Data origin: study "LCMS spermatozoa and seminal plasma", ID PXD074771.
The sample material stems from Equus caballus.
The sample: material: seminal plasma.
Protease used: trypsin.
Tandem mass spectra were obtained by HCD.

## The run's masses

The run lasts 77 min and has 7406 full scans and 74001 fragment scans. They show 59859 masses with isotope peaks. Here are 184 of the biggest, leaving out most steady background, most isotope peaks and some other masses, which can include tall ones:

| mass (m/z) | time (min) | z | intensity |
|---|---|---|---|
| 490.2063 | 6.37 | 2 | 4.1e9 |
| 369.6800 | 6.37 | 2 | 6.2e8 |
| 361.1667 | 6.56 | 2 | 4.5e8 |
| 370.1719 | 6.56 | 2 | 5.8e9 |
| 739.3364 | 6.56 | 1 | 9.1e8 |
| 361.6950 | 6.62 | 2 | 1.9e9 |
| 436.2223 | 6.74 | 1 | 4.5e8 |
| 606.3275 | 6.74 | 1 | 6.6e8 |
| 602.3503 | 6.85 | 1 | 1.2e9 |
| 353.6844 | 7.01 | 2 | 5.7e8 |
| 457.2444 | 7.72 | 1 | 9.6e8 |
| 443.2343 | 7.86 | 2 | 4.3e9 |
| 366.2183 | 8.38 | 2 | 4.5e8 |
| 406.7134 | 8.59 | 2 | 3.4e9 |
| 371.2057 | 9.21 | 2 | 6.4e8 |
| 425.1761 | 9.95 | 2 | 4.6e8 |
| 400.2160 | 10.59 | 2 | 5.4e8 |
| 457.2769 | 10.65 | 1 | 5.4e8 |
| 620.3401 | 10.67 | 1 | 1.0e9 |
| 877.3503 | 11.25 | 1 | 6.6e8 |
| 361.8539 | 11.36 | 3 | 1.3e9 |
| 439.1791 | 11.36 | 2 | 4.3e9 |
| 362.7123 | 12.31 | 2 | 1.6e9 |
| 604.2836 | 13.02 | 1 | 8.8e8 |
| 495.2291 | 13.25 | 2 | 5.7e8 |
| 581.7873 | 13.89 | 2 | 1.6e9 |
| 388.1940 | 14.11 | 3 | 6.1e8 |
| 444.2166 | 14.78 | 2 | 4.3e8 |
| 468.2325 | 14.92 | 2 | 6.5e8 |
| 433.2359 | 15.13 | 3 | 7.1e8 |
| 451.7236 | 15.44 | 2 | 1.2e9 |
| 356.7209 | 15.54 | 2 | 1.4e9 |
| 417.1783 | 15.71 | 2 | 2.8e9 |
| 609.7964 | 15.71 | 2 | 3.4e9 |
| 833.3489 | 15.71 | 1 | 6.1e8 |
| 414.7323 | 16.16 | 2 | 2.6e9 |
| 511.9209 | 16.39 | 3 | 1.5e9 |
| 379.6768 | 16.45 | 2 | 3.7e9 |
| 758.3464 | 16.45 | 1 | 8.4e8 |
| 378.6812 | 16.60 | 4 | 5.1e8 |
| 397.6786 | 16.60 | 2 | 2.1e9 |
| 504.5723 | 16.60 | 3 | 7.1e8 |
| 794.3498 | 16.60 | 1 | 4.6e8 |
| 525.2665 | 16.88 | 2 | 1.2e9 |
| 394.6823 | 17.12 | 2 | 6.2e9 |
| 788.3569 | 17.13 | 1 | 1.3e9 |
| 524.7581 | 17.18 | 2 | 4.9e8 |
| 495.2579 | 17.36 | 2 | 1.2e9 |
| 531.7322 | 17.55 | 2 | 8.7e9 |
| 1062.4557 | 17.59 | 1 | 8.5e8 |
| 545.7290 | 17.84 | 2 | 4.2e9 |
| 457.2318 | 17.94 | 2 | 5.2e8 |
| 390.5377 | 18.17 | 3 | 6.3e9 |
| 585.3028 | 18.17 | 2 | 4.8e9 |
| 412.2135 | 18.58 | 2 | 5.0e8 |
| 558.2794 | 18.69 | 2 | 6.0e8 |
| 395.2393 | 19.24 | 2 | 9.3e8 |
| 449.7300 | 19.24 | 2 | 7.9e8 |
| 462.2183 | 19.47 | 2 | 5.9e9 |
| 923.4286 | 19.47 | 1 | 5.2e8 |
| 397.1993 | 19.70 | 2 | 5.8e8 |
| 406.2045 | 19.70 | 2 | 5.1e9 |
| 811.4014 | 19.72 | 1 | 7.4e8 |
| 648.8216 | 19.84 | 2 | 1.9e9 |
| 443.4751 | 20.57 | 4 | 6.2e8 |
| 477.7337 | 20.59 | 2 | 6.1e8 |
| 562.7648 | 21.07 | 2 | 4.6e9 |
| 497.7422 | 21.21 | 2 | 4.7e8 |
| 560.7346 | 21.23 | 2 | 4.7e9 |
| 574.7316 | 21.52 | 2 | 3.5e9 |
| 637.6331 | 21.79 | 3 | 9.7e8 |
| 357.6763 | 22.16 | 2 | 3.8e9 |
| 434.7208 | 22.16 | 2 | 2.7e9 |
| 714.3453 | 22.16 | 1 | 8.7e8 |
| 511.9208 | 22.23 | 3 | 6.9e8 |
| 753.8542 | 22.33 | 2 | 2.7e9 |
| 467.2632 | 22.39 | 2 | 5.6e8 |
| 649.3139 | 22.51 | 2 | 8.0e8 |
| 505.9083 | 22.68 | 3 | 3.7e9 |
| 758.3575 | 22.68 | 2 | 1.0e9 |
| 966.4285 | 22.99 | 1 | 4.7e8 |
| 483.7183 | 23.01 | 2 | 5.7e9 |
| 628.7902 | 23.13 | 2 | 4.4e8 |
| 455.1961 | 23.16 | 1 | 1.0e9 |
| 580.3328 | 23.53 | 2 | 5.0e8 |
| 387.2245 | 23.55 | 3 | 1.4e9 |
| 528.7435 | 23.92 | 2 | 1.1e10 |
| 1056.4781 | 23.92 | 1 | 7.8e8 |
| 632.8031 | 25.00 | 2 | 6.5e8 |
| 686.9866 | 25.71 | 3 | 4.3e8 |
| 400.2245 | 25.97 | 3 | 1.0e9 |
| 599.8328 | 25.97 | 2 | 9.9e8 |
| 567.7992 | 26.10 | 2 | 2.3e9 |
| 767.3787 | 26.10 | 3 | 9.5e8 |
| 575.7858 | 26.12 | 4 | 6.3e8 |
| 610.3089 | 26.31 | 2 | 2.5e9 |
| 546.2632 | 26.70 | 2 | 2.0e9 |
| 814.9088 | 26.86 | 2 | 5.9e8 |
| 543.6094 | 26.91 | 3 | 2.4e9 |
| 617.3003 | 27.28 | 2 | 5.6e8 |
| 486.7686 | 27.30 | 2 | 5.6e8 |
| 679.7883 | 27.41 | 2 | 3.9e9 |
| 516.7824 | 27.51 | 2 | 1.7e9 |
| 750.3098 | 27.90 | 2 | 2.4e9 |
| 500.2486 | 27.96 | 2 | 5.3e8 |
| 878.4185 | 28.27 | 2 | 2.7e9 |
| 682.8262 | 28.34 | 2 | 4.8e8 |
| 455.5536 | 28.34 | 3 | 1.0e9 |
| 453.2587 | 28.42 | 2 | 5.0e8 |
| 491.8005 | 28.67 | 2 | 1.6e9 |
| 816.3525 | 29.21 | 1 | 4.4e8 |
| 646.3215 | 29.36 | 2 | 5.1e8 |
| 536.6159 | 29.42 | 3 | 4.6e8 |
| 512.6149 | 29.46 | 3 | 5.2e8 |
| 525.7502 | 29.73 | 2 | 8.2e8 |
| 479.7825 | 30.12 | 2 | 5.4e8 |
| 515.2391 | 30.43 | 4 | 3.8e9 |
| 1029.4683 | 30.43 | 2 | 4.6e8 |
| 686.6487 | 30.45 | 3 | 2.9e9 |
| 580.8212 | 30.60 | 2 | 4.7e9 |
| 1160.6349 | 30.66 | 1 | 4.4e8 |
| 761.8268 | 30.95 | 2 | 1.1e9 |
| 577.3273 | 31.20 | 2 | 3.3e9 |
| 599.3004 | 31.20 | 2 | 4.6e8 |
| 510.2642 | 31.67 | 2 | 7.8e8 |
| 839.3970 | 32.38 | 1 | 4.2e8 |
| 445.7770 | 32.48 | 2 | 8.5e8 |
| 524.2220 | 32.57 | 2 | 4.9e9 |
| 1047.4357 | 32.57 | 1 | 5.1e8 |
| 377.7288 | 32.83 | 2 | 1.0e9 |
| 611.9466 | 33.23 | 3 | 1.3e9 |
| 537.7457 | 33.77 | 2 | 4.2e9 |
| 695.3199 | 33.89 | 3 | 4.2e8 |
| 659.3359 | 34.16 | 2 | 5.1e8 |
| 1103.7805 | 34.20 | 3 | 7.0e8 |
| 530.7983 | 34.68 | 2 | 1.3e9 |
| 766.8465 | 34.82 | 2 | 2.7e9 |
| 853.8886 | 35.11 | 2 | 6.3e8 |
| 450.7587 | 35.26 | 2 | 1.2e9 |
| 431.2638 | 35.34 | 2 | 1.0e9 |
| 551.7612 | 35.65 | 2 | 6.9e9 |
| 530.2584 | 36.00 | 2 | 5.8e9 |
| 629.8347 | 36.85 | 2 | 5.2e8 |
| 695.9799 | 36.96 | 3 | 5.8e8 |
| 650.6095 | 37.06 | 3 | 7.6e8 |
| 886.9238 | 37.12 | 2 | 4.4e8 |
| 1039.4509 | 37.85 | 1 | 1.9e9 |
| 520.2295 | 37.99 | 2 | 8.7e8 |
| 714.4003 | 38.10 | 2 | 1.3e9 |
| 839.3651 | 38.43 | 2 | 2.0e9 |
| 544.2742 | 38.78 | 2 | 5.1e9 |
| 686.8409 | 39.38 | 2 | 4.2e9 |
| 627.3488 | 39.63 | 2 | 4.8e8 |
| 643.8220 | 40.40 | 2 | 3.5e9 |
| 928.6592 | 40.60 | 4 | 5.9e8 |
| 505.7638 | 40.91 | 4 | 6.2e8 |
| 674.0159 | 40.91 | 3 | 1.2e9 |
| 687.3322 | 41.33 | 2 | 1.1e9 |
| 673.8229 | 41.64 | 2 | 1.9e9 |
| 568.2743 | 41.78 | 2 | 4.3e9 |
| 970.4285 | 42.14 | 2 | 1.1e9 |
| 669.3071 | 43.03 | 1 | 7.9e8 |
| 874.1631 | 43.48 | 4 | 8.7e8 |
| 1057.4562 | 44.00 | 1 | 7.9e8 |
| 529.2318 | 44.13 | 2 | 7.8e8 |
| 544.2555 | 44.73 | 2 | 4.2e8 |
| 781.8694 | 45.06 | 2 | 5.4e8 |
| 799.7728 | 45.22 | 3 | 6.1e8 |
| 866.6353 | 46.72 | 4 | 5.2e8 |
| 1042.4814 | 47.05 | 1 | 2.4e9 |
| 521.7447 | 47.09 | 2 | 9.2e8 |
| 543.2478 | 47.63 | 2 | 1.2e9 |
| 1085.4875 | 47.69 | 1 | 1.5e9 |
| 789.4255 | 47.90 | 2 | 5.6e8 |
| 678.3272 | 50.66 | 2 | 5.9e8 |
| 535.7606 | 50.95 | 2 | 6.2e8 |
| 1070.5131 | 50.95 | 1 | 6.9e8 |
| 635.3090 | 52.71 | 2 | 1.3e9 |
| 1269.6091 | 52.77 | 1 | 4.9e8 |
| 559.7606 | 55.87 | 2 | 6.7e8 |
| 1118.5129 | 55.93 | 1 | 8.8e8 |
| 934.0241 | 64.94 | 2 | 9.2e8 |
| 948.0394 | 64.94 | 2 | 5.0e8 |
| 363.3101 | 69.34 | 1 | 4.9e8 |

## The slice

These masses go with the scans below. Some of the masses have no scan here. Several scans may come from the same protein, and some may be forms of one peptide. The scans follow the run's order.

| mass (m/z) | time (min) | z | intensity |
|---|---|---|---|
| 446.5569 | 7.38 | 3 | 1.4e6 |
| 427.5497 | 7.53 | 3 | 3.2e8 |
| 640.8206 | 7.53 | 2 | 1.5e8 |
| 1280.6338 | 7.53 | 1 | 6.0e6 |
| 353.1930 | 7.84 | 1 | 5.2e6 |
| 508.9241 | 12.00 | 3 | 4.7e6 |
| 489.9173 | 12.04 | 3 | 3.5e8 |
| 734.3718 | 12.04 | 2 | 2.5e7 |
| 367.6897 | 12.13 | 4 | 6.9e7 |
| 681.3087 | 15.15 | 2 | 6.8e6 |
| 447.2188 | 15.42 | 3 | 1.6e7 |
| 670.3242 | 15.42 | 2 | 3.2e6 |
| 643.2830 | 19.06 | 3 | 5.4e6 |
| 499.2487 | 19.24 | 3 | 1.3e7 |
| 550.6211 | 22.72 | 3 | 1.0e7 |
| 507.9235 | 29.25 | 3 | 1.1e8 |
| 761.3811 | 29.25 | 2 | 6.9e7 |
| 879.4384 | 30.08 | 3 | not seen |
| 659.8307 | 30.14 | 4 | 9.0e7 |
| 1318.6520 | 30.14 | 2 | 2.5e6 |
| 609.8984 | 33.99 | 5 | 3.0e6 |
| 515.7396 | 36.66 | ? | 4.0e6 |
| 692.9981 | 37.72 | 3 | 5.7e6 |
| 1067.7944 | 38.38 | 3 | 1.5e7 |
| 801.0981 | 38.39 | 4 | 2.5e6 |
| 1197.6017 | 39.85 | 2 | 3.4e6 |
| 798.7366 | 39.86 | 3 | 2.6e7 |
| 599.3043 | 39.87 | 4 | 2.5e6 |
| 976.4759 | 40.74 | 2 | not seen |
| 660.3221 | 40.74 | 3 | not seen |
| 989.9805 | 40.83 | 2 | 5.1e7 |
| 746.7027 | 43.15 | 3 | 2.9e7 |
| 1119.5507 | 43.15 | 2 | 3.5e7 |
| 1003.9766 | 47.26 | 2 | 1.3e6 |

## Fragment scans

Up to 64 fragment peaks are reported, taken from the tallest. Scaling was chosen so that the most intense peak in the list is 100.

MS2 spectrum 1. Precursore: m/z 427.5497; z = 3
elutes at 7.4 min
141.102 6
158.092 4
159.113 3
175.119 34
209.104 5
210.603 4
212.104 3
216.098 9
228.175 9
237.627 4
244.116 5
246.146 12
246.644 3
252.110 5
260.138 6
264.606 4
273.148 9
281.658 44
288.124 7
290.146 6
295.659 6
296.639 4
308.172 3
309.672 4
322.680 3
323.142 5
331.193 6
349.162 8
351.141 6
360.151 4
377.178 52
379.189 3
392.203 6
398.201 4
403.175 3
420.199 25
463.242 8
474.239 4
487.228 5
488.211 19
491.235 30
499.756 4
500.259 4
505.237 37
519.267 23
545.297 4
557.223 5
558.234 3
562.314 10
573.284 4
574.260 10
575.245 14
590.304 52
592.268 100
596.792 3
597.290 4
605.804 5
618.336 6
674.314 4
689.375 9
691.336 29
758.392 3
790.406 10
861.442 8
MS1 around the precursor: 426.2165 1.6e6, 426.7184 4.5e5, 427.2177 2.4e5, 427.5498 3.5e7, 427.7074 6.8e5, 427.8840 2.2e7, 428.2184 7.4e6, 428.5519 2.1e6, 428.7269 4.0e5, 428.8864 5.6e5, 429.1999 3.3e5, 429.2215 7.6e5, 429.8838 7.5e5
Rank 1: APNHAVVSQSDR (firm)
Peak annotations: 141.102 -> a2; 158.092 -> y1-17; 175.119 -> y1; 209.104 -> HA internal; 210.603 -> b4^2+; 212.104 -> PN internal; 216.098 -> SQ internal; 244.116 -> y4-18^2+; 252.110 -> NH internal; 288.124 -> y5-17^2+; 290.146 -> y2; 295.659 -> b6^2+; 296.639 -> y5^2+; 308.172 -> HAV internal; 349.162 -> PNH internal; 360.151 -> y3-17; 377.178 -> y3; 392.203 -> a4; 403.175 -> b4-17; 420.199 -> b4; 463.242 -> a5; 487.228 -> y4-18; 488.211 -> y4-17; 491.235 -> b5; 499.756 -> y9^2+; 500.259 -> y9^2+ isotope; 505.237 -> y4; 519.267 -> PNHAV internal; 562.314 -> a6; 573.284 -> b6-17; 574.260 -> y5-18; 575.245 -> y5-17; 590.304 -> b6; 592.268 -> y5; 596.792 -> y11-17^2+; 597.290 -> y11-17^2+ isotope; 618.336 -> PNHAVV internal; 674.314 -> y6-17; 689.375 -> b7; 691.336 -> y6; 758.392 -> b8-18; 790.406 -> y7; 861.442 -> y8

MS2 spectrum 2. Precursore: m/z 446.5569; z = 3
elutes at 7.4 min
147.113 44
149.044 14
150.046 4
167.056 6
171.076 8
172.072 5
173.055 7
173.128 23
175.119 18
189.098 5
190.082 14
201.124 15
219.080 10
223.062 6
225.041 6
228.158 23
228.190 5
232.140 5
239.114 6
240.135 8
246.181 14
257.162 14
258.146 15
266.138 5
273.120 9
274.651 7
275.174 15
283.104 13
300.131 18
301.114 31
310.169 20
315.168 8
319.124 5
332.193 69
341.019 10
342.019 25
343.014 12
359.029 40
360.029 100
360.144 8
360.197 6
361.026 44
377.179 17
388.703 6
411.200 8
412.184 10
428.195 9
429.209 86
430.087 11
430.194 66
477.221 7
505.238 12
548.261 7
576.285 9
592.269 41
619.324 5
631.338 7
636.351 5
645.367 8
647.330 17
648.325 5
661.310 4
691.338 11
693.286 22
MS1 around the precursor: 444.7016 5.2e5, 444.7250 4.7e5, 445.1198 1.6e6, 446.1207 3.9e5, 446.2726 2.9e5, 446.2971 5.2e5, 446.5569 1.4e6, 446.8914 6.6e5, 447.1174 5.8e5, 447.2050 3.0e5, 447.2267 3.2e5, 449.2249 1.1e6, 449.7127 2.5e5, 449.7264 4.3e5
Rank 1: APNH(cam)AVVSQSDR (speculative)
Peak annotations: 175.119 -> y1; 239.114 -> b4^2+; 273.120 -> y2-17; 377.179 -> y3; 477.221 -> b4; 505.238 -> y4; 548.261 -> b5; 576.285 -> y10-18^2+; 592.269 -> y5; 647.330 -> b6; 691.338 -> y6

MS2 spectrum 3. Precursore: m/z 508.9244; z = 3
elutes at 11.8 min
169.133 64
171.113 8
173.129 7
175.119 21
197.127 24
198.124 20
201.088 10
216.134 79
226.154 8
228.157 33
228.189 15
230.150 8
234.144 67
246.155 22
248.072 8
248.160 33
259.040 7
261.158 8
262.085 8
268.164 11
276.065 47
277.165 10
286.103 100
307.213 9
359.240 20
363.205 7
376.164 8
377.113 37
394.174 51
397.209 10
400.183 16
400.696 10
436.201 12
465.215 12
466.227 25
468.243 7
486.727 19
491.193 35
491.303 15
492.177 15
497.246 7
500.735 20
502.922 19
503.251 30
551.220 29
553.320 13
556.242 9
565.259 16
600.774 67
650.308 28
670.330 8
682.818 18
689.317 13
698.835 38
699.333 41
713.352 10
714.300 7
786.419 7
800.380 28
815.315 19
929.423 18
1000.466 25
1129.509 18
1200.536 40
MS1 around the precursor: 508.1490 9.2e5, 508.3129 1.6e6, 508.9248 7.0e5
Rank 1: KPVAEAESC(cam)H(cam)LAR (good)
Peak annotations: 175.119 -> y1; 226.154 -> b2; 246.155 -> y2; 268.164 -> PVA internal; 277.165 -> y4^2+; 307.213 -> b3-18; 359.240 -> y3; 377.113 -> ESC(cam) internal; 397.209 -> PVAE internal; 400.696 -> y6^2+; 465.215 -> y7^2+; 466.227 -> y12^3+; 468.243 -> PVAEA internal; 486.727 -> b9^2+; 500.735 -> y8^2+; 502.922 -> parent-18^3+; 503.251 -> parent-17^3+; 553.320 -> y4; 565.259 -> y9^2+; 600.774 -> y10^2+; 650.308 -> y11^2+; 698.835 -> y12^2+; 699.333 -> y12^2+ isotope; 713.352 -> y5; 800.380 -> y6; 929.423 -> y7; 1000.466 -> y8; 1129.509 -> y9; 1200.536 -> y10

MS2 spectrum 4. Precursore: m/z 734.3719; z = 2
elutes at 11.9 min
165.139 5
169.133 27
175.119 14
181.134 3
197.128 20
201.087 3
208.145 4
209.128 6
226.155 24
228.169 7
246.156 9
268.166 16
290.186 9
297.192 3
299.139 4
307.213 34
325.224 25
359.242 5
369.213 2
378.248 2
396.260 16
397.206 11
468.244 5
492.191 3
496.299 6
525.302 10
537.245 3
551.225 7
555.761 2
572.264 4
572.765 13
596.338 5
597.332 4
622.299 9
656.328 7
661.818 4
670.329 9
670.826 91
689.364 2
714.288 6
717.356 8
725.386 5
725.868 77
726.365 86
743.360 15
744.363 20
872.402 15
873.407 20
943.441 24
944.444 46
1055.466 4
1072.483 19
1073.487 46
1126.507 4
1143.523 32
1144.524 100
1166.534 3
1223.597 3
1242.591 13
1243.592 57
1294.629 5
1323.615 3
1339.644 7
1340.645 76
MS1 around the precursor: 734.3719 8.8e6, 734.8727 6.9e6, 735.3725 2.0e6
Compared with scan 3, the neutral mass is about 57.02 Da lighter. Shared peaks include scan 3's b2, y1, y2 and y3. Shifted by that mass: scan 3's y4 to 496.299, y5 to 656.328, y6 to 743.360, y7 to 872.402, y8 to 943.441.
Rank 1: KPVAEAESC(cam)HLAR (firm)
Peak annotations: 175.119 -> y1; 208.145 -> b2-18; 209.128 -> b2-17; 226.155 -> b2; 246.156 -> y2; 268.166 -> PVA internal; 307.213 -> b3-18; 325.224 -> b3; 359.242 -> y3; 378.248 -> b4-18; 396.260 -> b4; 397.206 -> PVAE internal; 468.244 -> PVAEA internal; 496.299 -> y4; 525.302 -> b5; 572.264 -> y10^2+; 596.338 -> b6; 656.328 -> y5; 670.329 -> y12^2+; 725.386 -> b7; 743.360 -> y6; 872.402 -> y7; 943.441 -> y8; 1055.466 -> y9-17; 1072.483 -> y9; 1143.523 -> y10; 1242.591 -> y11; 1339.644 -> y12

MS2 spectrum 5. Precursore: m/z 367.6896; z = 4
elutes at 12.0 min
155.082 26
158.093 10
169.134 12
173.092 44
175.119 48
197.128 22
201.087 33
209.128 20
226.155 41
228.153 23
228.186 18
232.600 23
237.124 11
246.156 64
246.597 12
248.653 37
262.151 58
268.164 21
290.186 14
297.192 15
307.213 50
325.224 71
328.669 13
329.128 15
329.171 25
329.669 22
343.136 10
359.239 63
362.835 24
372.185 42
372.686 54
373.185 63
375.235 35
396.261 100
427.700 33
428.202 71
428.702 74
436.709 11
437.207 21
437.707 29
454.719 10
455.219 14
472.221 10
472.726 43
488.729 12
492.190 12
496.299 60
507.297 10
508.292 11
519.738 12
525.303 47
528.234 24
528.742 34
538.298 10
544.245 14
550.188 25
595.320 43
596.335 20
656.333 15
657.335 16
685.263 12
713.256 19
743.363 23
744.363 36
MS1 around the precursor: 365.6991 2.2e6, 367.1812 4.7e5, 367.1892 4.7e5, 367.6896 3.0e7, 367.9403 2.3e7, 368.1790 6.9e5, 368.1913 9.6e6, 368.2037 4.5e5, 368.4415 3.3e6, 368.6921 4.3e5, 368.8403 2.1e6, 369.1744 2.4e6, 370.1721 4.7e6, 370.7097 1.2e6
The same neutral mass as scan 4, in a different charge state and at about the same time. The peaks in common include scan 4's b5, b6, y1, y2, y3, y4, y5 and y6.
Rank 1: KPVAEAESC(cam)HLAR (firm)
Peak annotations: 158.093 -> y1-17; 169.134 -> PV-28 internal; 173.092 -> AE-28 internal; 175.119 -> y1; 197.128 -> PV internal; 201.087 -> AE internal; 209.128 -> b2-17; 226.155 -> b2; 246.156 -> y2; 248.653 -> y4^2+; 268.164 -> PVA internal; 307.213 -> b3-18; 325.224 -> b3; 328.669 -> y5^2+; 359.239 -> y3; 372.185 -> y6^2+; 396.261 -> b4; 427.700 -> y7-18^2+; 436.709 -> y7^2+; 472.221 -> y8^2+; 496.299 -> y4; 507.297 -> b5-18; 525.303 -> b5; 528.234 -> y9-17^2+; 596.335 -> b6; 656.333 -> y5; 743.363 -> y6

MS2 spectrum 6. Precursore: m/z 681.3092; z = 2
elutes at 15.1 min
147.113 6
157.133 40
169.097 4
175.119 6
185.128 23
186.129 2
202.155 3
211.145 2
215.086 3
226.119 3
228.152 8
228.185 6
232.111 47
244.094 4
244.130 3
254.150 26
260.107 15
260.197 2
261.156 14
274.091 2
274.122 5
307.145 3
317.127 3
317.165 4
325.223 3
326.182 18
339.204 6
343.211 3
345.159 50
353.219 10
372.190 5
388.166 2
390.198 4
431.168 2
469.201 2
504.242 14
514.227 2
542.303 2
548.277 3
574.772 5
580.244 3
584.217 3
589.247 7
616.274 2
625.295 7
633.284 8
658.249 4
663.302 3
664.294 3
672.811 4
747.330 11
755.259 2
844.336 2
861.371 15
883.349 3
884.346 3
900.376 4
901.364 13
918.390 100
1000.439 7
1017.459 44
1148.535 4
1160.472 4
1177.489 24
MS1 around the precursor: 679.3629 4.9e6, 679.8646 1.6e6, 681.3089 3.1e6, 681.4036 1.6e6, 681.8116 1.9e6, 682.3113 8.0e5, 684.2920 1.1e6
Rank 1: ALC(cam)VGNNENENK (firm)
Peak annotations: 147.113 -> y1; 157.133 -> a2; 185.128 -> b2; 186.129 -> b2 isotope; 232.111 -> C(cam)V-28 internal; 244.094 -> NE internal; 244.130 -> y2-17; 260.107 -> C(cam)V internal; 261.156 -> y2; 274.122 -> LC(cam) internal; 317.127 -> C(cam)VG internal; 317.165 -> a3; 345.159 -> b3; 372.190 -> y3-18; 390.198 -> y3; 431.168 -> C(cam)VGN internal; 504.242 -> y4; 580.244 -> y10-18^2+; 589.247 -> y10^2+; 633.284 -> y5; 747.330 -> y6; 844.336 -> y7-17; 861.371 -> y7; 900.376 -> y8-18; 901.364 -> y8-17; 918.390 -> y8; 1000.439 -> y9-17; 1017.459 -> y9; 1160.472 -> y10-17; 1177.489 -> y10

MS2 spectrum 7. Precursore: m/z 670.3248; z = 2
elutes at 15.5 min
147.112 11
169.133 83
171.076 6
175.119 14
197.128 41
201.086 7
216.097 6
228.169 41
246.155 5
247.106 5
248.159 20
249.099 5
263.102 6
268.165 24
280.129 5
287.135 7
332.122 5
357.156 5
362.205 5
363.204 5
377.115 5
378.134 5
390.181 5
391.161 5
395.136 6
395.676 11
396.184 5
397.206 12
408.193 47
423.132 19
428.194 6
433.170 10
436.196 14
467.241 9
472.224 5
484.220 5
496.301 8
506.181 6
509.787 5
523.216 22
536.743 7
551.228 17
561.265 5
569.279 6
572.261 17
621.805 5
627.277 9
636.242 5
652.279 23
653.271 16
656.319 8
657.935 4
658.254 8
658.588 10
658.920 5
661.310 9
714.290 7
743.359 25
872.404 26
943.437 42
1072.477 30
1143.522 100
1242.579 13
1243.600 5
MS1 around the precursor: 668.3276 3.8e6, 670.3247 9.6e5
Against scan 4, the neutral mass is about 128.09 Da lighter. Shared peaks include that scan's y5, y6, y7, y8, y9, y10, y10^2+ and y11. Shifted by that mass: scan 4's b3 to 197.128 (b2 here), b4 to 268.165 (b3 here), b5 to 397.206 (b4 here).
Rank 1: PVAEAESC(cam)HLAR (firm)
Peak annotations: 169.133 -> a2; 175.119 -> y1; 197.128 -> b2; 201.086 -> AE internal; 246.155 -> y2; 268.165 -> b3; 397.206 -> b4; 428.194 -> y7-17^2+; 472.224 -> y8^2+; 496.301 -> y4; 536.743 -> y9^2+; 572.261 -> y10^2+; 621.805 -> y11^2+; 656.319 -> y5; 661.310 -> parent-18^2+; 743.359 -> y6; 872.404 -> y7; 943.437 -> y8; 1072.477 -> y9; 1143.522 -> y10; 1242.579 -> y11

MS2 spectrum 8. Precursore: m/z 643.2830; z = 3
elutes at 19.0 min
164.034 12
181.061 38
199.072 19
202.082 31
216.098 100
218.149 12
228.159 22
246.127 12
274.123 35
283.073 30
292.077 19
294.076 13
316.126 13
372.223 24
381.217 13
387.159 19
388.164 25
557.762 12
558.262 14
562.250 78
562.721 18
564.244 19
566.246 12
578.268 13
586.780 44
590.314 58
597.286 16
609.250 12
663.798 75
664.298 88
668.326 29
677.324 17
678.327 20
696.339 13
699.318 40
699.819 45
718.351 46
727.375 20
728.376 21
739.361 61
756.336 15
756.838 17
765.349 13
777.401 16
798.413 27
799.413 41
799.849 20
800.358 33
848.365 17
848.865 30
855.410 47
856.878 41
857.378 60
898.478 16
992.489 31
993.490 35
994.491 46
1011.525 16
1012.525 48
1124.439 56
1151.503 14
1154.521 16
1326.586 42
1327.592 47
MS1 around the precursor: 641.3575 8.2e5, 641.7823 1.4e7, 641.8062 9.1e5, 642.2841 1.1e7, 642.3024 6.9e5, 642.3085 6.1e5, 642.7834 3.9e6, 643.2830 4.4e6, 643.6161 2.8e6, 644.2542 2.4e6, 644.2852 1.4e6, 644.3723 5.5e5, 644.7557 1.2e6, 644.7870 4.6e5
Rank 1: SQNSNAPDC(cam)VHRPPEGY (firm)
Peak annotations: 199.072 -> b2-17; 216.098 -> b2; 316.126 -> NSN internal; 557.762 -> y9^2+; 558.262 -> y9^2+ isotope; 562.250 -> y5; 663.798 -> y11^2+; 664.298 -> y11^2+ isotope; 718.351 -> y6; 756.336 -> y13^2+; 756.838 -> y13^2+ isotope; 765.349 -> PDC(cam)VHR internal; 799.849 -> y14^2+; 848.365 -> y15-17^2+; 848.865 -> y15-17^2+ isotope; 855.410 -> y7; 856.878 -> y15^2+; 857.378 -> y15^2+ isotope; 1326.586 -> y11; 1327.592 -> y11 isotope

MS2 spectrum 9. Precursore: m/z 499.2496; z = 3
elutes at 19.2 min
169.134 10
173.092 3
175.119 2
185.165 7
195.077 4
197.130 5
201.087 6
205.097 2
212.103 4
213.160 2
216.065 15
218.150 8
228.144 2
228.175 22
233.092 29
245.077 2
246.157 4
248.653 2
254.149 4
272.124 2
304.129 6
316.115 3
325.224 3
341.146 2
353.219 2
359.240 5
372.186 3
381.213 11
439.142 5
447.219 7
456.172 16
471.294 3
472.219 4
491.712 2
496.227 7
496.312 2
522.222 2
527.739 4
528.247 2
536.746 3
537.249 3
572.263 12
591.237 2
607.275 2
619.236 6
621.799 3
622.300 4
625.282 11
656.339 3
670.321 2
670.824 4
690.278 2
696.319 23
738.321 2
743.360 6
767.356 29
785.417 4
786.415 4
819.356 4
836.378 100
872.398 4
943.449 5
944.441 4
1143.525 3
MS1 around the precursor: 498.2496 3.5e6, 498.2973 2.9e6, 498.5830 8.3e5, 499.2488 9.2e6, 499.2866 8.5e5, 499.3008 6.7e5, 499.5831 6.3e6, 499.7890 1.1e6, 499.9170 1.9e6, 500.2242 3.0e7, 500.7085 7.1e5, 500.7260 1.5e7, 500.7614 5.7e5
Against scan 5, this peptide measures about 28.00 Da heavier. The peaks in common include scan 5's y1, y2, y3, y4^2+, y5, y6, y6^2+ and y8^2+. Shifted by that mass: scan 5's b2 to 254.149, b3 to 353.219.
Rank 1: (fo)-KPVAEAESC(cam)HLAR (tentative) or K(fo)PVAEAESC(cam)HLAR (speculative)
Peak annotations for the first candidate: 175.119 -> y1; 228.144 -> y2-18; 246.157 -> y2; 248.653 -> y4^2+; 254.149 -> b2; 325.224 -> a3; 353.219 -> b3; 359.240 -> y3; 372.186 -> y6^2+; 447.219 -> y12^3+; 472.219 -> y8^2+; 491.712 -> b9-18^2+; 527.739 -> y9-18^2+; 536.746 -> y9^2+; 537.249 -> y9^2+ isotope; 572.263 -> y10^2+; 621.799 -> y11^2+; 622.300 -> y11^2+ isotope; 656.339 -> y5; 670.321 -> y12^2+; 670.824 -> y12^2+ isotope; 743.360 -> y6; 872.398 -> y7; 943.449 -> y8; 1143.525 -> y10

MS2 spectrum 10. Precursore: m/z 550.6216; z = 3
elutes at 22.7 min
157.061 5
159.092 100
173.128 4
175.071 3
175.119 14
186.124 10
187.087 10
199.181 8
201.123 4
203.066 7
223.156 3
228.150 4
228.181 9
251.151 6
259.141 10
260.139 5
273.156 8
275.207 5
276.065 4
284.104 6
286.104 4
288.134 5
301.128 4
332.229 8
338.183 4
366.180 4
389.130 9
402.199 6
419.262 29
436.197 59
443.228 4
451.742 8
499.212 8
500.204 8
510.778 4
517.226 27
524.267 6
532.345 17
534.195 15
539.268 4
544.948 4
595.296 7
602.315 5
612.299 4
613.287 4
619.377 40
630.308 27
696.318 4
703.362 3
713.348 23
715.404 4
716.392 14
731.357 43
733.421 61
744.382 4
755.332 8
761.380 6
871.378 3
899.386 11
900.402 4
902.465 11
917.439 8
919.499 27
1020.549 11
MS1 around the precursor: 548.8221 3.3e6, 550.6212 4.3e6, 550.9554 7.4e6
Rank 1: KSDADLTWNSLSGKK (firm)
Peak annotations: 159.092 -> W immonium; 173.128 -> SL-28 internal; 175.071 -> SD-28 internal; 186.124 -> GK internal; 201.123 -> SL internal; 203.066 -> SD internal; 260.139 -> TW-28 internal; 273.156 -> SGK internal; 275.207 -> y2; 288.134 -> TW internal; 301.128 -> WN internal; 332.229 -> y3; 366.180 -> b7^2+; 389.130 -> SDAD internal; 402.199 -> b4; 419.262 -> y4; 451.742 -> y8-17^2+; 499.212 -> b5-18; 510.778 -> y9^2+; 517.226 -> b5; 532.345 -> y5; 544.948 -> parent-17^3+; 602.315 -> a6; 612.299 -> b6-18; 613.287 -> b6-17; 619.377 -> y6; 630.308 -> b6; 703.362 -> a7; 713.348 -> b7-18; 715.404 -> y7-18; 716.392 -> y7-17; 731.357 -> b7; 733.421 -> y7; 761.380 -> y14^2+; 900.402 -> b8-17; 902.465 -> y8-17; 917.439 -> b8; 919.499 -> y8; 1020.549 -> y9

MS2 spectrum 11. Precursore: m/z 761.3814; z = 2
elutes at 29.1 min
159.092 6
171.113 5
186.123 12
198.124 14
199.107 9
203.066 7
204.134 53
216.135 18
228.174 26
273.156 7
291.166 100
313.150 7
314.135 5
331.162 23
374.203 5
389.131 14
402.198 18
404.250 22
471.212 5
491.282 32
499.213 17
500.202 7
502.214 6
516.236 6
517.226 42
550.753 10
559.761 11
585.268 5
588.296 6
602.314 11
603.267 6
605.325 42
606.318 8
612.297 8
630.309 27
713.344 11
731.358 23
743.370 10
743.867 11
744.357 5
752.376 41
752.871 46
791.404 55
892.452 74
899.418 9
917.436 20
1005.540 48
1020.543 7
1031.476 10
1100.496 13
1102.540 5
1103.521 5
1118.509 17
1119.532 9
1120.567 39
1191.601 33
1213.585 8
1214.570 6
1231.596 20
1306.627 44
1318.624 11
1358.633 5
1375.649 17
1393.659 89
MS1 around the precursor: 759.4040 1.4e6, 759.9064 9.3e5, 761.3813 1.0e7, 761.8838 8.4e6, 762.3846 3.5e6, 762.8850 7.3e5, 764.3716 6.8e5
Relative to scan 10, the neutral mass is about 128.09 Da lighter. Shared peaks include that scan's b4, b5, b6, b7 and b8. Moved by the same mass: scan 10's y3 to 204.134 (y2 here), y4 to 291.166 (y3 here), y5 to 404.250 (y4 here), y6 to 491.282 (y5 here), y7 to 605.325 (y6 here).
Rank 1: KSDADLTWNSLSGK (firm)
Peak annotations: 159.092 -> W immonium; 186.123 -> y2-18; 198.124 -> b2-18; 199.107 -> b2-17; 203.066 -> SD internal; 204.134 -> y2; 216.135 -> b2; 273.156 -> y3-18; 291.166 -> y3; 313.150 -> b3-18; 314.135 -> b3-17; 331.162 -> b3; 374.203 -> a4; 389.131 -> SDAD internal; 402.198 -> b4; 404.250 -> y4; 491.282 -> y5; 499.213 -> b5-18; 500.202 -> b5-17; 517.226 -> b5; 550.753 -> b10-18^2+; 559.761 -> b10^2+; 588.296 -> y6-17; 602.314 -> a6; 605.325 -> y6; 612.297 -> b6-18; 630.309 -> b6; 713.344 -> b7-18; 731.358 -> b7; 752.376 -> parent-18^2+; 752.871 -> parent-17^2+; 791.404 -> y7; 892.452 -> y8; 899.418 -> b8-18; 917.436 -> b8; 1005.540 -> y9; 1031.476 -> b9; 1100.496 -> b10-18; 1118.509 -> b10; 1120.567 -> y10; 1191.601 -> y11; 1213.585 -> b11-18; 1214.570 -> b11-17; 1231.596 -> b11; 1306.627 -> y12; 1318.624 -> b12; 1358.633 -> b13-17; 1375.649 -> b13; 1393.659 -> y13

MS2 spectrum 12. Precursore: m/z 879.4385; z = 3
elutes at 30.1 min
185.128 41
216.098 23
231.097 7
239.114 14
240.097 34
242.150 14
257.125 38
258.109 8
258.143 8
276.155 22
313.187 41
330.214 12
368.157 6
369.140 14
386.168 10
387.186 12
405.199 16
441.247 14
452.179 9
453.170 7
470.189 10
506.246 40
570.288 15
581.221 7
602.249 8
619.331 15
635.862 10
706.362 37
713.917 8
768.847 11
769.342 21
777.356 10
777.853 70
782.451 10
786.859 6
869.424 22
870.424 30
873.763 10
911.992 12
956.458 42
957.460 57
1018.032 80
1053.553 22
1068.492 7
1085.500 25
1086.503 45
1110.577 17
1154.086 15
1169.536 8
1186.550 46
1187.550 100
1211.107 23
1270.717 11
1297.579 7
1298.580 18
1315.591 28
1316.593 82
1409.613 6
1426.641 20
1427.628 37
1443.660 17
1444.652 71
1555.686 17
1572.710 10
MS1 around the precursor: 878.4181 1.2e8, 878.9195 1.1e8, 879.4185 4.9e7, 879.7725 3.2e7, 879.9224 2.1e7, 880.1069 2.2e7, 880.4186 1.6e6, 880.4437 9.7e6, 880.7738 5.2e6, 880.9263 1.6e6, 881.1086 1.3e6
Against scan 8, this peptide measures about 708.47 Da heavier. The peaks in common include that scan's b2. Shifted by that mass, divided by the ion's charge: that scan's y5 to 1270.717 (y12 here), y9^2+ to 911.992 (y16^2+ here), y11^2+ to 1018.032 (y18^2+ here), y13^2+ to 1110.577 (y20^2+ here), y14^2+ to 1154.086 (y21^2+ here).
Rank 1: SQNSNAPDC(cam)VHRPPEGYLAVAVVR (good)
Peak annotations: 216.098 -> b2; 602.249 -> b6; 635.862 -> y12^2+; 713.917 -> y13^2+; 782.451 -> y14^2+; 873.763 -> parent-17^3+; 911.992 -> y16^2+; 1018.032 -> y18^2+; 1053.553 -> y19^2+; 1110.577 -> y20^2+; 1154.086 -> y21^2+; 1211.107 -> y22^2+; 1270.717 -> y12

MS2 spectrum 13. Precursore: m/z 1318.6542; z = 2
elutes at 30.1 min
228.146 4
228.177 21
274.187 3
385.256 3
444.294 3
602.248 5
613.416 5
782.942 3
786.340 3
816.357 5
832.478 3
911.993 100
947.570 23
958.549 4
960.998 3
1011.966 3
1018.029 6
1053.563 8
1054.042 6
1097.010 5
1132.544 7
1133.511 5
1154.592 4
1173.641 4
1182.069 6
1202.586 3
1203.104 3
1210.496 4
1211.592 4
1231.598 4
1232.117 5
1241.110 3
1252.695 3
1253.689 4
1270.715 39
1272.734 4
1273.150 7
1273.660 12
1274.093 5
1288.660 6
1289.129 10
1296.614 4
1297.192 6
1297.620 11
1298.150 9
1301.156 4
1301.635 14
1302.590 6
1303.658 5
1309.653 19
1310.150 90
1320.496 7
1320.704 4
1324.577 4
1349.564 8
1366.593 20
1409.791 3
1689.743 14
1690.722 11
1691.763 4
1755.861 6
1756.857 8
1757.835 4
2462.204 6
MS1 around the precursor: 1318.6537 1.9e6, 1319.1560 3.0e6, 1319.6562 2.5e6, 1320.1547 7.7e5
The same neutral mass as scan 12, at another charge and at about the same time. Shared peaks include that scan's b6, y12, y16^2+, y18^2+ and y19^2+.
Rank 1: SQNSNAPDC(cam)VHRPPEGYLAVAVVR (firm)
Peak annotations: 274.187 -> y2; 444.294 -> y4; 602.248 -> b6; 911.993 -> y16^2+; 947.570 -> y9; 960.998 -> y17-17^2+; 1011.966 -> b18^2+; 1018.029 -> y18^2+; 1053.563 -> y19^2+; 1097.010 -> b20^2+; 1132.544 -> b21^2+; 1182.069 -> b22^2+; 1202.586 -> y22-17^2+; 1210.496 -> b11; 1231.598 -> b23^2+; 1252.695 -> y12-18; 1253.689 -> y12-17; 1270.715 -> y12; 1309.653 -> parent-18^2+; 1310.150 -> parent-17^2+; 1349.564 -> b12-17; 1366.593 -> b12; 1409.791 -> y13-17; 1689.743 -> b15; 2462.204 -> b23

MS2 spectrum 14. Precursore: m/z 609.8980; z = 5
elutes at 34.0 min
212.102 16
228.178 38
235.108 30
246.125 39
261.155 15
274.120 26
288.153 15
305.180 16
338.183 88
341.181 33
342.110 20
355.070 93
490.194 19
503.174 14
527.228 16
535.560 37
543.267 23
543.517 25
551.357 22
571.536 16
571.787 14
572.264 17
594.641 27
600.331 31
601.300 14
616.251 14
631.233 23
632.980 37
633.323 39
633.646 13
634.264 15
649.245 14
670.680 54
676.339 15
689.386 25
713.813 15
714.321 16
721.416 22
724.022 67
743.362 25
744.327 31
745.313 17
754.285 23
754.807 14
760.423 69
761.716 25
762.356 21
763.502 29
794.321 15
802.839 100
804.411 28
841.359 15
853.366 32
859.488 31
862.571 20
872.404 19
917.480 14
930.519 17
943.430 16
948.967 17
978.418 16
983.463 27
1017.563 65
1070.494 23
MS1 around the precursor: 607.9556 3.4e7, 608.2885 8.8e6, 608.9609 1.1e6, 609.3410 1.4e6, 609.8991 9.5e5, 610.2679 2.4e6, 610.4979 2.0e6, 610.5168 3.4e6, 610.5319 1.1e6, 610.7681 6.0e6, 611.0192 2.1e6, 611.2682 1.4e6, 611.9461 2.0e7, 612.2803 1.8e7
Rank 1: QEDFELLC(cam)LDGTRKPVAEAESC(cam)HLAR via the M+1 peak (good)
Peak annotations: 503.174 -> b4-17; 572.264 -> y10^2+; 594.641 -> y16^3+; 631.233 -> b5-18; 632.980 -> y17^3+; 649.245 -> b5; 670.680 -> y18^3+; 724.022 -> y19^3+; 743.362 -> y6; 744.327 -> b6-18; 745.313 -> b6-17; 761.716 -> y20^3+; 872.404 -> y7; 943.430 -> y8; 948.967 -> y17^2+

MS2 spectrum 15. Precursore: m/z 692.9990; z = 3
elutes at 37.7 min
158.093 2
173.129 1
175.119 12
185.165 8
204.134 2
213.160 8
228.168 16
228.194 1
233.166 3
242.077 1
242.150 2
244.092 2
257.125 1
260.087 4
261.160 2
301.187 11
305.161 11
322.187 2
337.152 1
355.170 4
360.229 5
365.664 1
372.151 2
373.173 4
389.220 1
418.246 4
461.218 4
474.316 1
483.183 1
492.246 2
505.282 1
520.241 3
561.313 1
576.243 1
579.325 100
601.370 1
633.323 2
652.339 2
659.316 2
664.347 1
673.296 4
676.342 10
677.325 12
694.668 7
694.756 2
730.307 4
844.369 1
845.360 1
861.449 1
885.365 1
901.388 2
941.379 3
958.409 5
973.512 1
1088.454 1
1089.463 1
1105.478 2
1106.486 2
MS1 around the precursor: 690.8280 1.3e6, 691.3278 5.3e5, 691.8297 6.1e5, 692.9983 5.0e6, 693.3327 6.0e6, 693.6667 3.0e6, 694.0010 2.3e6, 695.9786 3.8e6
Rank 1: VLFLQQDQFGGNGPDC(cam)PGK (firm)
Peak annotations: 185.165 -> a2; 204.134 -> y2; 213.160 -> b2; 301.187 -> y3; 337.152 -> y6^2+; 360.229 -> b3; 365.664 -> y7^2+; 372.151 -> QQD internal; 389.220 -> FLQ internal; 461.218 -> y4; 576.243 -> y5; 601.370 -> b5; 673.296 -> y6; 730.307 -> y7; 844.369 -> y8; 901.388 -> y9; 941.379 -> y10-17; 958.409 -> y10; 1088.454 -> y11-17; 1089.463 -> y11-17 isotope; 1105.478 -> y11

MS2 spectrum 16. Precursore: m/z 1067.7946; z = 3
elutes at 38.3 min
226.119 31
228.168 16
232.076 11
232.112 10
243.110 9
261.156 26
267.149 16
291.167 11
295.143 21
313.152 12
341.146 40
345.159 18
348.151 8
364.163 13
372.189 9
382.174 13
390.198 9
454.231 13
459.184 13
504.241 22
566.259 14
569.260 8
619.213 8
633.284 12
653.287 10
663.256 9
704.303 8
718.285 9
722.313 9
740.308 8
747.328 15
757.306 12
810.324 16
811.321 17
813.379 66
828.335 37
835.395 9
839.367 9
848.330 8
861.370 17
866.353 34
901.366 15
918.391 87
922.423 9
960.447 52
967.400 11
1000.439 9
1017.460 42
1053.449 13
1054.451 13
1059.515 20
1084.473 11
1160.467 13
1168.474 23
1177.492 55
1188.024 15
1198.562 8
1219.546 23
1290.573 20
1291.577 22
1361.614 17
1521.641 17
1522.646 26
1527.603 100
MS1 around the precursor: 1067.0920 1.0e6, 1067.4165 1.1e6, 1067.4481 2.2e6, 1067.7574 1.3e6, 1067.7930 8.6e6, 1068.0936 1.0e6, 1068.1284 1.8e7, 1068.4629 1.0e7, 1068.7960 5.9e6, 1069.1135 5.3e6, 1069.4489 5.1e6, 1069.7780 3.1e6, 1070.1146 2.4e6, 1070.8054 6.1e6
Compared with scan 6, this peptide measures about 1839.76 Da heavier. The peaks in common include that scan's y3, y4, y5, y6, y7, y8, y9 and y10.
Rank 1: FFSQSC(cam)APGADPQSSLC(cam)ALC(cam)VGNNENENK (firm)
Peak annotations: 226.119 -> PQ internal; 232.076 -> C(cam)A internal; 261.156 -> y2; 267.149 -> a2; 295.143 -> b2; 313.152 -> PQS internal; 341.146 -> DPQ internal; 345.159 -> LC(cam)A internal; 364.163 -> b3-18; 372.189 -> y3-18; 382.174 -> b3; 390.198 -> y3; 504.241 -> y4; 566.259 -> PGADPQ internal; 633.284 -> y5; 747.328 -> y6; 810.324 -> b7-18; 828.335 -> b7; 861.370 -> y7; 901.366 -> y8-17; 918.391 -> y8; 1000.439 -> y9-17; 1017.460 -> y9; 1053.449 -> b10; 1054.451 -> b10 isotope; 1160.467 -> y10-17; 1168.474 -> b11; 1177.492 -> y10; 1290.573 -> y11; 1291.577 -> y11 isotope; 1361.614 -> y12; 1521.641 -> y13; 1522.646 -> y13 isotope

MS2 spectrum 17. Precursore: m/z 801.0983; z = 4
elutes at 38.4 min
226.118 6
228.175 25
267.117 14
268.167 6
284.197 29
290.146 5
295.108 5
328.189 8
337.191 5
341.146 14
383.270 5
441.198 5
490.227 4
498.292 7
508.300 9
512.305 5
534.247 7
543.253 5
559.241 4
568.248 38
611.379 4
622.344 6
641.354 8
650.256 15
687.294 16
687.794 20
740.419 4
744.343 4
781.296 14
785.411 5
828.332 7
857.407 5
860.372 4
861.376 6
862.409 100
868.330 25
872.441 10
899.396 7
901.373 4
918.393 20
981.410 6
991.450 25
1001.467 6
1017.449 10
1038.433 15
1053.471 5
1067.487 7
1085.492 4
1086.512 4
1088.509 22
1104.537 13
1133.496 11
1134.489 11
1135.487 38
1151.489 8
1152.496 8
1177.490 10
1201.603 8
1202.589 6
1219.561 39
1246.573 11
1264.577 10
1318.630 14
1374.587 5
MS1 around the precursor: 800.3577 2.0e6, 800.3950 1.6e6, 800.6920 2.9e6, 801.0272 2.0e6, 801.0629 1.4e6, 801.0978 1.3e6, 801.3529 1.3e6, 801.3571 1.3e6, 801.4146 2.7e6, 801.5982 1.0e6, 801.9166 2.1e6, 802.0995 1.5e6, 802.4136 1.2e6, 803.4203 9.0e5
The same neutral mass as scan 16, in a different charge state and at about the same time. Shared peaks include that scan's b7, y7, y8, y9 and y10.
Rank 1: FFSQSC(cam)APGADPQSSLC(cam)ALC(cam)VGNNENENK (tentative)
Peak annotations: 828.332 -> b7; 861.376 -> y7; 901.373 -> y8-17; 918.393 -> y8; 1017.449 -> y9; 1177.490 -> y10
Another precursor seems to contribute: MYSVNGHAFGSLPGLSMC(cam)AEDR/3 at m/z 800.36, with 290.146 -> y2; 490.227 -> y4; 650.256 -> y5; 781.296 -> y6; 860.372 -> b8; 868.330 -> y7; 981.410 -> y8; 1038.433 -> y9; 1135.487 -> y10; 1151.489 -> b11; 1264.577 -> b12

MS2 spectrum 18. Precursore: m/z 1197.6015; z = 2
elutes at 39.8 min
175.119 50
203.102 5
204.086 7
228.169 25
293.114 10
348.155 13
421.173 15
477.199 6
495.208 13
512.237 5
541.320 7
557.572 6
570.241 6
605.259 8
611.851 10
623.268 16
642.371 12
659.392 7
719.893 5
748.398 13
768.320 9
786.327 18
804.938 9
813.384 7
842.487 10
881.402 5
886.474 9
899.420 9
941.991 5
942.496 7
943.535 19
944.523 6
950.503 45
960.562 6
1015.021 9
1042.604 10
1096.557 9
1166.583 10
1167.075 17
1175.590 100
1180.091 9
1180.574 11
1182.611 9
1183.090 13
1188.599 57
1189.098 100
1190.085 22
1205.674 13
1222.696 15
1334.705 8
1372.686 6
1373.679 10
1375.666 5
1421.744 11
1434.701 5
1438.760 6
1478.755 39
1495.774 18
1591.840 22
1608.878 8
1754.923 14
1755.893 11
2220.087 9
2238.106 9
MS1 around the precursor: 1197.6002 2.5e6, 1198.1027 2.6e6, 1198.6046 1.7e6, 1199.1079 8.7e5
Rank 1: TTYEQYLGSEYVTSITNLRR (firm)
Peak annotations: 175.119 -> y1; 203.102 -> b2; 293.114 -> YE internal; 348.155 -> b3-18; 421.173 -> YEQ internal; 477.199 -> b4-18; 495.208 -> b4; 541.320 -> y4-17; 605.259 -> b5-18; 611.851 -> y10^2+; 623.268 -> b5; 642.371 -> y5-17; 659.392 -> y5; 719.893 -> y12^2+; 748.398 -> y13^2+; 768.320 -> b6-18; 786.327 -> b6; 804.938 -> y14^2+; 842.487 -> y7-17; 881.402 -> b7-18; 886.474 -> y15^2+; 899.420 -> b7; 941.991 -> y16-17^2+; 942.496 -> y16-17^2+ isotope; 943.535 -> y8-17; 950.503 -> y16^2+; 960.562 -> y8; 1015.021 -> y17^2+; 1042.604 -> y9-17; 1096.557 -> y18^2+; 1188.599 -> parent-18^2+; 1189.098 -> parent-17^2+; 1205.674 -> y10-17; 1222.696 -> y10; 1334.705 -> y11-17; 1421.744 -> y12-17; 1438.760 -> y12; 1478.755 -> y13-17; 1495.774 -> y13; 1591.840 -> y14-17; 1608.878 -> y14; 1754.923 -> y15-17; 2220.087 -> b19

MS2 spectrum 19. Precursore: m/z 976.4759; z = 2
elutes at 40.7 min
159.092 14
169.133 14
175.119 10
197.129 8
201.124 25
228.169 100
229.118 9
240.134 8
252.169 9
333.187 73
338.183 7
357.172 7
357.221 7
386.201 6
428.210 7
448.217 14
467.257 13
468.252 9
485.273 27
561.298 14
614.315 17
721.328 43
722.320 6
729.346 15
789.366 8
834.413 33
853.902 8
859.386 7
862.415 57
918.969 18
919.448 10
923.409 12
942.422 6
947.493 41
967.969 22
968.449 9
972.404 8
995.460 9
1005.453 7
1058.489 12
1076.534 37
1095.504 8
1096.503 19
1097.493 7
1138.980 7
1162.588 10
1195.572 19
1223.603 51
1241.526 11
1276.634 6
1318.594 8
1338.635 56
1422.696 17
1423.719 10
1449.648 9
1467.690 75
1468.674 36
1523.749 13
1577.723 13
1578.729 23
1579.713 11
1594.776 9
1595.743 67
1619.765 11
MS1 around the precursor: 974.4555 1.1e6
Rank 1: DLKQEDFELLC(cam)LDGTR (firm)
Peak annotations: 175.119 -> y1; 201.124 -> a2; 229.118 -> b2; 333.187 -> y3; 386.201 -> KQE internal; 448.217 -> y4; 467.257 -> b4-18; 468.252 -> b4-17; 485.273 -> b4; 561.298 -> y5; 614.315 -> b5; 721.328 -> y6; 729.346 -> b6; 789.366 -> y13-18^2+; 834.413 -> y7; 853.902 -> y14-17^2+; 859.386 -> b7-17; 862.415 -> y14^2+; 918.969 -> y15^2+; 947.493 -> y8; 967.969 -> parent-17^2+; 1005.453 -> b8; 1076.534 -> y9; 1223.603 -> y10; 1338.635 -> y11; 1449.648 -> y12-18; 1467.690 -> y12; 1577.723 -> y13-18; 1578.729 -> y13-17; 1595.743 -> y13; 1619.765 -> b13

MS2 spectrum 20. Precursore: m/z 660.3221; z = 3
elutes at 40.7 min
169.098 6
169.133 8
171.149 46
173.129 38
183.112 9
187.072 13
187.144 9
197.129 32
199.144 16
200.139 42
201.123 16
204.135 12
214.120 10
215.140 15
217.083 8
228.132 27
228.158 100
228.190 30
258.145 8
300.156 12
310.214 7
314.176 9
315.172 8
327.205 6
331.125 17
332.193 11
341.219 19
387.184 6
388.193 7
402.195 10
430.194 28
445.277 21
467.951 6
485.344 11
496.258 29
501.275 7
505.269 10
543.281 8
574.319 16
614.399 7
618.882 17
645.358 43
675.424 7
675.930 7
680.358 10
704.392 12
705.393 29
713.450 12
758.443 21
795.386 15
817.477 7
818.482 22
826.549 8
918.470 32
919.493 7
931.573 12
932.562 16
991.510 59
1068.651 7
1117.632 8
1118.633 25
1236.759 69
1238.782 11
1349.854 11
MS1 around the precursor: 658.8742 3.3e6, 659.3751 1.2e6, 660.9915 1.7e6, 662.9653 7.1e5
Rank 1: NLLFNDNTEC(cam)LAELQGK (firm)
Peak annotations: 200.139 -> a2; 204.135 -> y2; 228.132 -> b2; 314.176 -> y6-18^2+; 331.125 -> DNT internal; 332.193 -> y3; 341.219 -> b3; 445.277 -> y4; 574.319 -> y5; 645.358 -> y6; 758.443 -> y7; 918.470 -> y8

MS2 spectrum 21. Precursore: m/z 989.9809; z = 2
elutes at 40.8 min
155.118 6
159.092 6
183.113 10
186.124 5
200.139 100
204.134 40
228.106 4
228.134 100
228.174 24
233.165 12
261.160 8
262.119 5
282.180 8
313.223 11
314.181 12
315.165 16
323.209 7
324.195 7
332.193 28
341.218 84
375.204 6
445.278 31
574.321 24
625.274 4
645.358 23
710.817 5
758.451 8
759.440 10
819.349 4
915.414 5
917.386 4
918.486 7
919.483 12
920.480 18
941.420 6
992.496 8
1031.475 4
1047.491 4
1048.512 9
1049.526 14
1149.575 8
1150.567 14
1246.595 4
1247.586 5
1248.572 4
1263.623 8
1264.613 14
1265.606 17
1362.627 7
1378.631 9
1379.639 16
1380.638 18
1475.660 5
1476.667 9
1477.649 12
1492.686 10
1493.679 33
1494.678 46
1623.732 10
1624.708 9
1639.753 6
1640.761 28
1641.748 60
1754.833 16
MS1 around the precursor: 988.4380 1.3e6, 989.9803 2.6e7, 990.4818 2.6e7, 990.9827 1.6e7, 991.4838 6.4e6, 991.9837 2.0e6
Same neutral mass as scan 20, at another charge and at about the same time. The peaks in common include scan 20's b2, b3, y2, y3, y4, y5 and y6.
Rank 1: NLLFNDNTEC(cam)LAELQGK (firm)
Peak annotations: 186.124 -> y2-18; 200.139 -> a2; 204.134 -> y2; 228.134 -> b2; 233.165 -> LF-28 internal; 261.160 -> LF internal; 262.119 -> FN internal; 313.223 -> a3; 314.181 -> y3-18; 315.165 -> y3-17; 323.209 -> b3-18; 324.195 -> b3-17; 332.193 -> y3; 341.218 -> b3; 375.204 -> LFN internal; 445.278 -> y4; 574.321 -> y5; 645.358 -> y6; 915.414 -> b8-17

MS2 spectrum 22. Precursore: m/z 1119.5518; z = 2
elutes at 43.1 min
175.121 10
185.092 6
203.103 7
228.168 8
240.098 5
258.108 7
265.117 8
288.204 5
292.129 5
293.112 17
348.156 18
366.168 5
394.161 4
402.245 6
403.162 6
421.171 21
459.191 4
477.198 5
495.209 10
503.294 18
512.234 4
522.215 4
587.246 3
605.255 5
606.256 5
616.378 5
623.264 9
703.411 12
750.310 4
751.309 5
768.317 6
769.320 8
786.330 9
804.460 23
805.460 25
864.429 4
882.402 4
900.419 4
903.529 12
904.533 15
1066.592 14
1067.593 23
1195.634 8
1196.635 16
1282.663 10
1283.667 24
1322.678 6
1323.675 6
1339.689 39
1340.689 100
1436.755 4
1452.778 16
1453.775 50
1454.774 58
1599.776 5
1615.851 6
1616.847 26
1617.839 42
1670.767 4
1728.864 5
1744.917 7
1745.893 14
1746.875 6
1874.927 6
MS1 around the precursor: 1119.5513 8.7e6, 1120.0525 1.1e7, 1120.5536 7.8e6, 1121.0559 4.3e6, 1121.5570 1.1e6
Relative to scan 18, the neutral mass is about 156.10 Da lighter. The peaks in common include that scan's b2, b4, b5, b6 and y1. Moved by the same mass: that scan's y5 to 503.294 (y4 here), y8 to 804.460 (y7 here), y10 to 1066.592 (y9 here), y12 to 1282.663 (y11 here), y13 to 1339.689 (y12 here).
Rank 1: TTYEQYLGSEYVTSITNLR (firm)
Peak annotations: 175.121 -> y1; 185.092 -> b2-18; 203.103 -> b2; 288.204 -> y2; 348.156 -> b3-18; 366.168 -> b3; 394.161 -> TYE internal; 402.245 -> y3; 403.162 -> YEQ-18 internal; 421.171 -> YEQ internal; 477.198 -> b4-18; 495.209 -> b4; 503.294 -> y4; 605.255 -> b5-18; 616.378 -> y5; 623.264 -> b5; 703.411 -> y6; 768.317 -> b6-18; 786.330 -> b6; 804.460 -> y7; 903.529 -> y8; 1066.592 -> y9; 1195.634 -> y10; 1282.663 -> y11; 1339.689 -> y12; 1452.778 -> y13

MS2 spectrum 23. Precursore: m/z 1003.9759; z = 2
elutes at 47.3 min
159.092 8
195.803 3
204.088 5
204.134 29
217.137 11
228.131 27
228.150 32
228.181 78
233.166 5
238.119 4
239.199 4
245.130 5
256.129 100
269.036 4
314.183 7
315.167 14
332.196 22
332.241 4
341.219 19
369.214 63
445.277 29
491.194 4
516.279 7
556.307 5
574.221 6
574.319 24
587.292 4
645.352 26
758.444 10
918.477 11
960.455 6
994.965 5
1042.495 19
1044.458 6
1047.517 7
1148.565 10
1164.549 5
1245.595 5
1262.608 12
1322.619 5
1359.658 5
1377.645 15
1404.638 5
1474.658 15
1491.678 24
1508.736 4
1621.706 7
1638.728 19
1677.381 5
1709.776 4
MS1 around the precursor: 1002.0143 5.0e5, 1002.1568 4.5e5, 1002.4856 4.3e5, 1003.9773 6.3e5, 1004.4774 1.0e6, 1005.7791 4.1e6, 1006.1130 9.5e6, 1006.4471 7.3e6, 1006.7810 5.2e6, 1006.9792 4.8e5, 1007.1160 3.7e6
Relative to scan 21, the neutral mass is about 27.99 Da heavier. Shared peaks include that scan's y2, y3, y4, y5 and y6. Moved by the same mass: scan 21's b2 to 256.129, b3 to 369.214.
Rank 1: (fo)-NLLFNDNTEC(cam)LAELQGK (good)
Peak annotations: 204.134 -> y2; 228.131 -> a2; 238.119 -> b2-18; 256.129 -> b2; 314.183 -> y3-18; 315.167 -> y3-17; 332.196 -> y3; 341.219 -> a3; 369.214 -> b3; 445.277 -> y4; 516.279 -> b4; 556.307 -> y5-18; 574.319 -> y5; 645.352 -> y6; 758.444 -> y7; 918.477 -> y8; 960.455 -> b8; 994.965 -> parent-18^2+; 1047.517 -> y9; 1148.565 -> y10; 1245.595 -> y11-17; 1262.608 -> y11; 1377.645 -> y12; 1474.658 -> y13-17; 1491.678 -> y13; 1621.706 -> y14-17; 1638.728 -> y14

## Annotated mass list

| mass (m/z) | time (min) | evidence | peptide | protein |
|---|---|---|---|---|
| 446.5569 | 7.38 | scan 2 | APNH(cam)AVVSQSDR (only a guess) | LTF, if the peptide is right |
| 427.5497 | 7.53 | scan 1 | APNHAVVSQSDR | LTF |
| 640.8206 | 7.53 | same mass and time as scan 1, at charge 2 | APNHAVVSQSDR | LTF |
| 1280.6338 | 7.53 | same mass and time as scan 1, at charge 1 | APNHAVVSQSDR | LTF |
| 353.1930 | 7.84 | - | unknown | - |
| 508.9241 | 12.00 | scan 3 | KPVAEAESC(cam)H(cam)LAR | LTF |
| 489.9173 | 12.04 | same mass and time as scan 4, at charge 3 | KPVAEAESC(cam)HLAR | LTF |
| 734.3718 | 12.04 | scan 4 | KPVAEAESC(cam)HLAR | LTF |
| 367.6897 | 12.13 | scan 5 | KPVAEAESC(cam)HLAR | LTF |
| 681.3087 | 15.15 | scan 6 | ALC(cam)VGNNENENK | LTF |
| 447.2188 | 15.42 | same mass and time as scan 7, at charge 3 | PVAEAESC(cam)HLAR | LTF |
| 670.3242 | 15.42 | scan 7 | PVAEAESC(cam)HLAR | LTF |
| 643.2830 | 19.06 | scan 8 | SQNSNAPDC(cam)VHRPPEGY | LTF |
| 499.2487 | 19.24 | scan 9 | (fo)-KPVAEAESC(cam)HLAR (site uncertain) | LTF |
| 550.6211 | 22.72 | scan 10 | KSDADLTWNSLSGKK | LTF |
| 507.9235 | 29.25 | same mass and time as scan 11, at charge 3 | KSDADLTWNSLSGK | LTF |
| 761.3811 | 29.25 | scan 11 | KSDADLTWNSLSGK | LTF |
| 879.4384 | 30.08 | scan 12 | SQNSNAPDC(cam)VHRPPEGYLAVAVVR | LTF |
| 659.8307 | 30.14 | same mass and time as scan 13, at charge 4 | SQNSNAPDC(cam)VHRPPEGYLAVAVVR | LTF |
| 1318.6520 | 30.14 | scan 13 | SQNSNAPDC(cam)VHRPPEGYLAVAVVR | LTF |
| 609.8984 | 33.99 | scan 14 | QEDFELLC(cam)LDGTRKPVAEAESC(cam)HLAR via the M+1 peak | LTF |
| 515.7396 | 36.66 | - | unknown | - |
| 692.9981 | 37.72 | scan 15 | VLFLQQDQFGGNGPDC(cam)PGK | LTF |
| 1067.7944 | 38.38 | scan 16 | FFSQSC(cam)APGADPQSSLC(cam)ALC(cam)VGNNENENK | LTF |
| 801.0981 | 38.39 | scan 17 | FFSQSC(cam)APGADPQSSLC(cam)ALC(cam)VGNNENENK (uncertain) | LTF, if the peptide is right |
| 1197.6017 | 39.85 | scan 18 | TTYEQYLGSEYVTSITNLRR | LTF |
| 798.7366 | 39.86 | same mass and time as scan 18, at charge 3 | TTYEQYLGSEYVTSITNLRR | LTF |
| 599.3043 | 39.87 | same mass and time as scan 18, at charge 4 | TTYEQYLGSEYVTSITNLRR | LTF |
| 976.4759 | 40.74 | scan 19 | DLKQEDFELLC(cam)LDGTR | LTF |
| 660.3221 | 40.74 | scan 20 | NLLFNDNTEC(cam)LAELQGK | LTF |
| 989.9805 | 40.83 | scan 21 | NLLFNDNTEC(cam)LAELQGK | LTF |
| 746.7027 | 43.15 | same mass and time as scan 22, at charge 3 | TTYEQYLGSEYVTSITNLR | LTF |
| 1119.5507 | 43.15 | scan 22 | TTYEQYLGSEYVTSITNLR | LTF |
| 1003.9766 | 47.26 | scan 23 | (fo)-NLLFNDNTEC(cam)LAELQGK | LTF |

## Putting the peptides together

- Scans 1, 3, 4, 5, 6, 7, 8, 9, 10, 11, 12, 13, 14, 15, 16, 18, 19, 20, 21, 22 and 23: 15 peptides of Lactotransferrin (LTF, O77811). These scans cover residues 423-461, 492-520, 569-609, 616-634 and 644-680 of its 695 residues. Scans 2 and 17 may belong here too.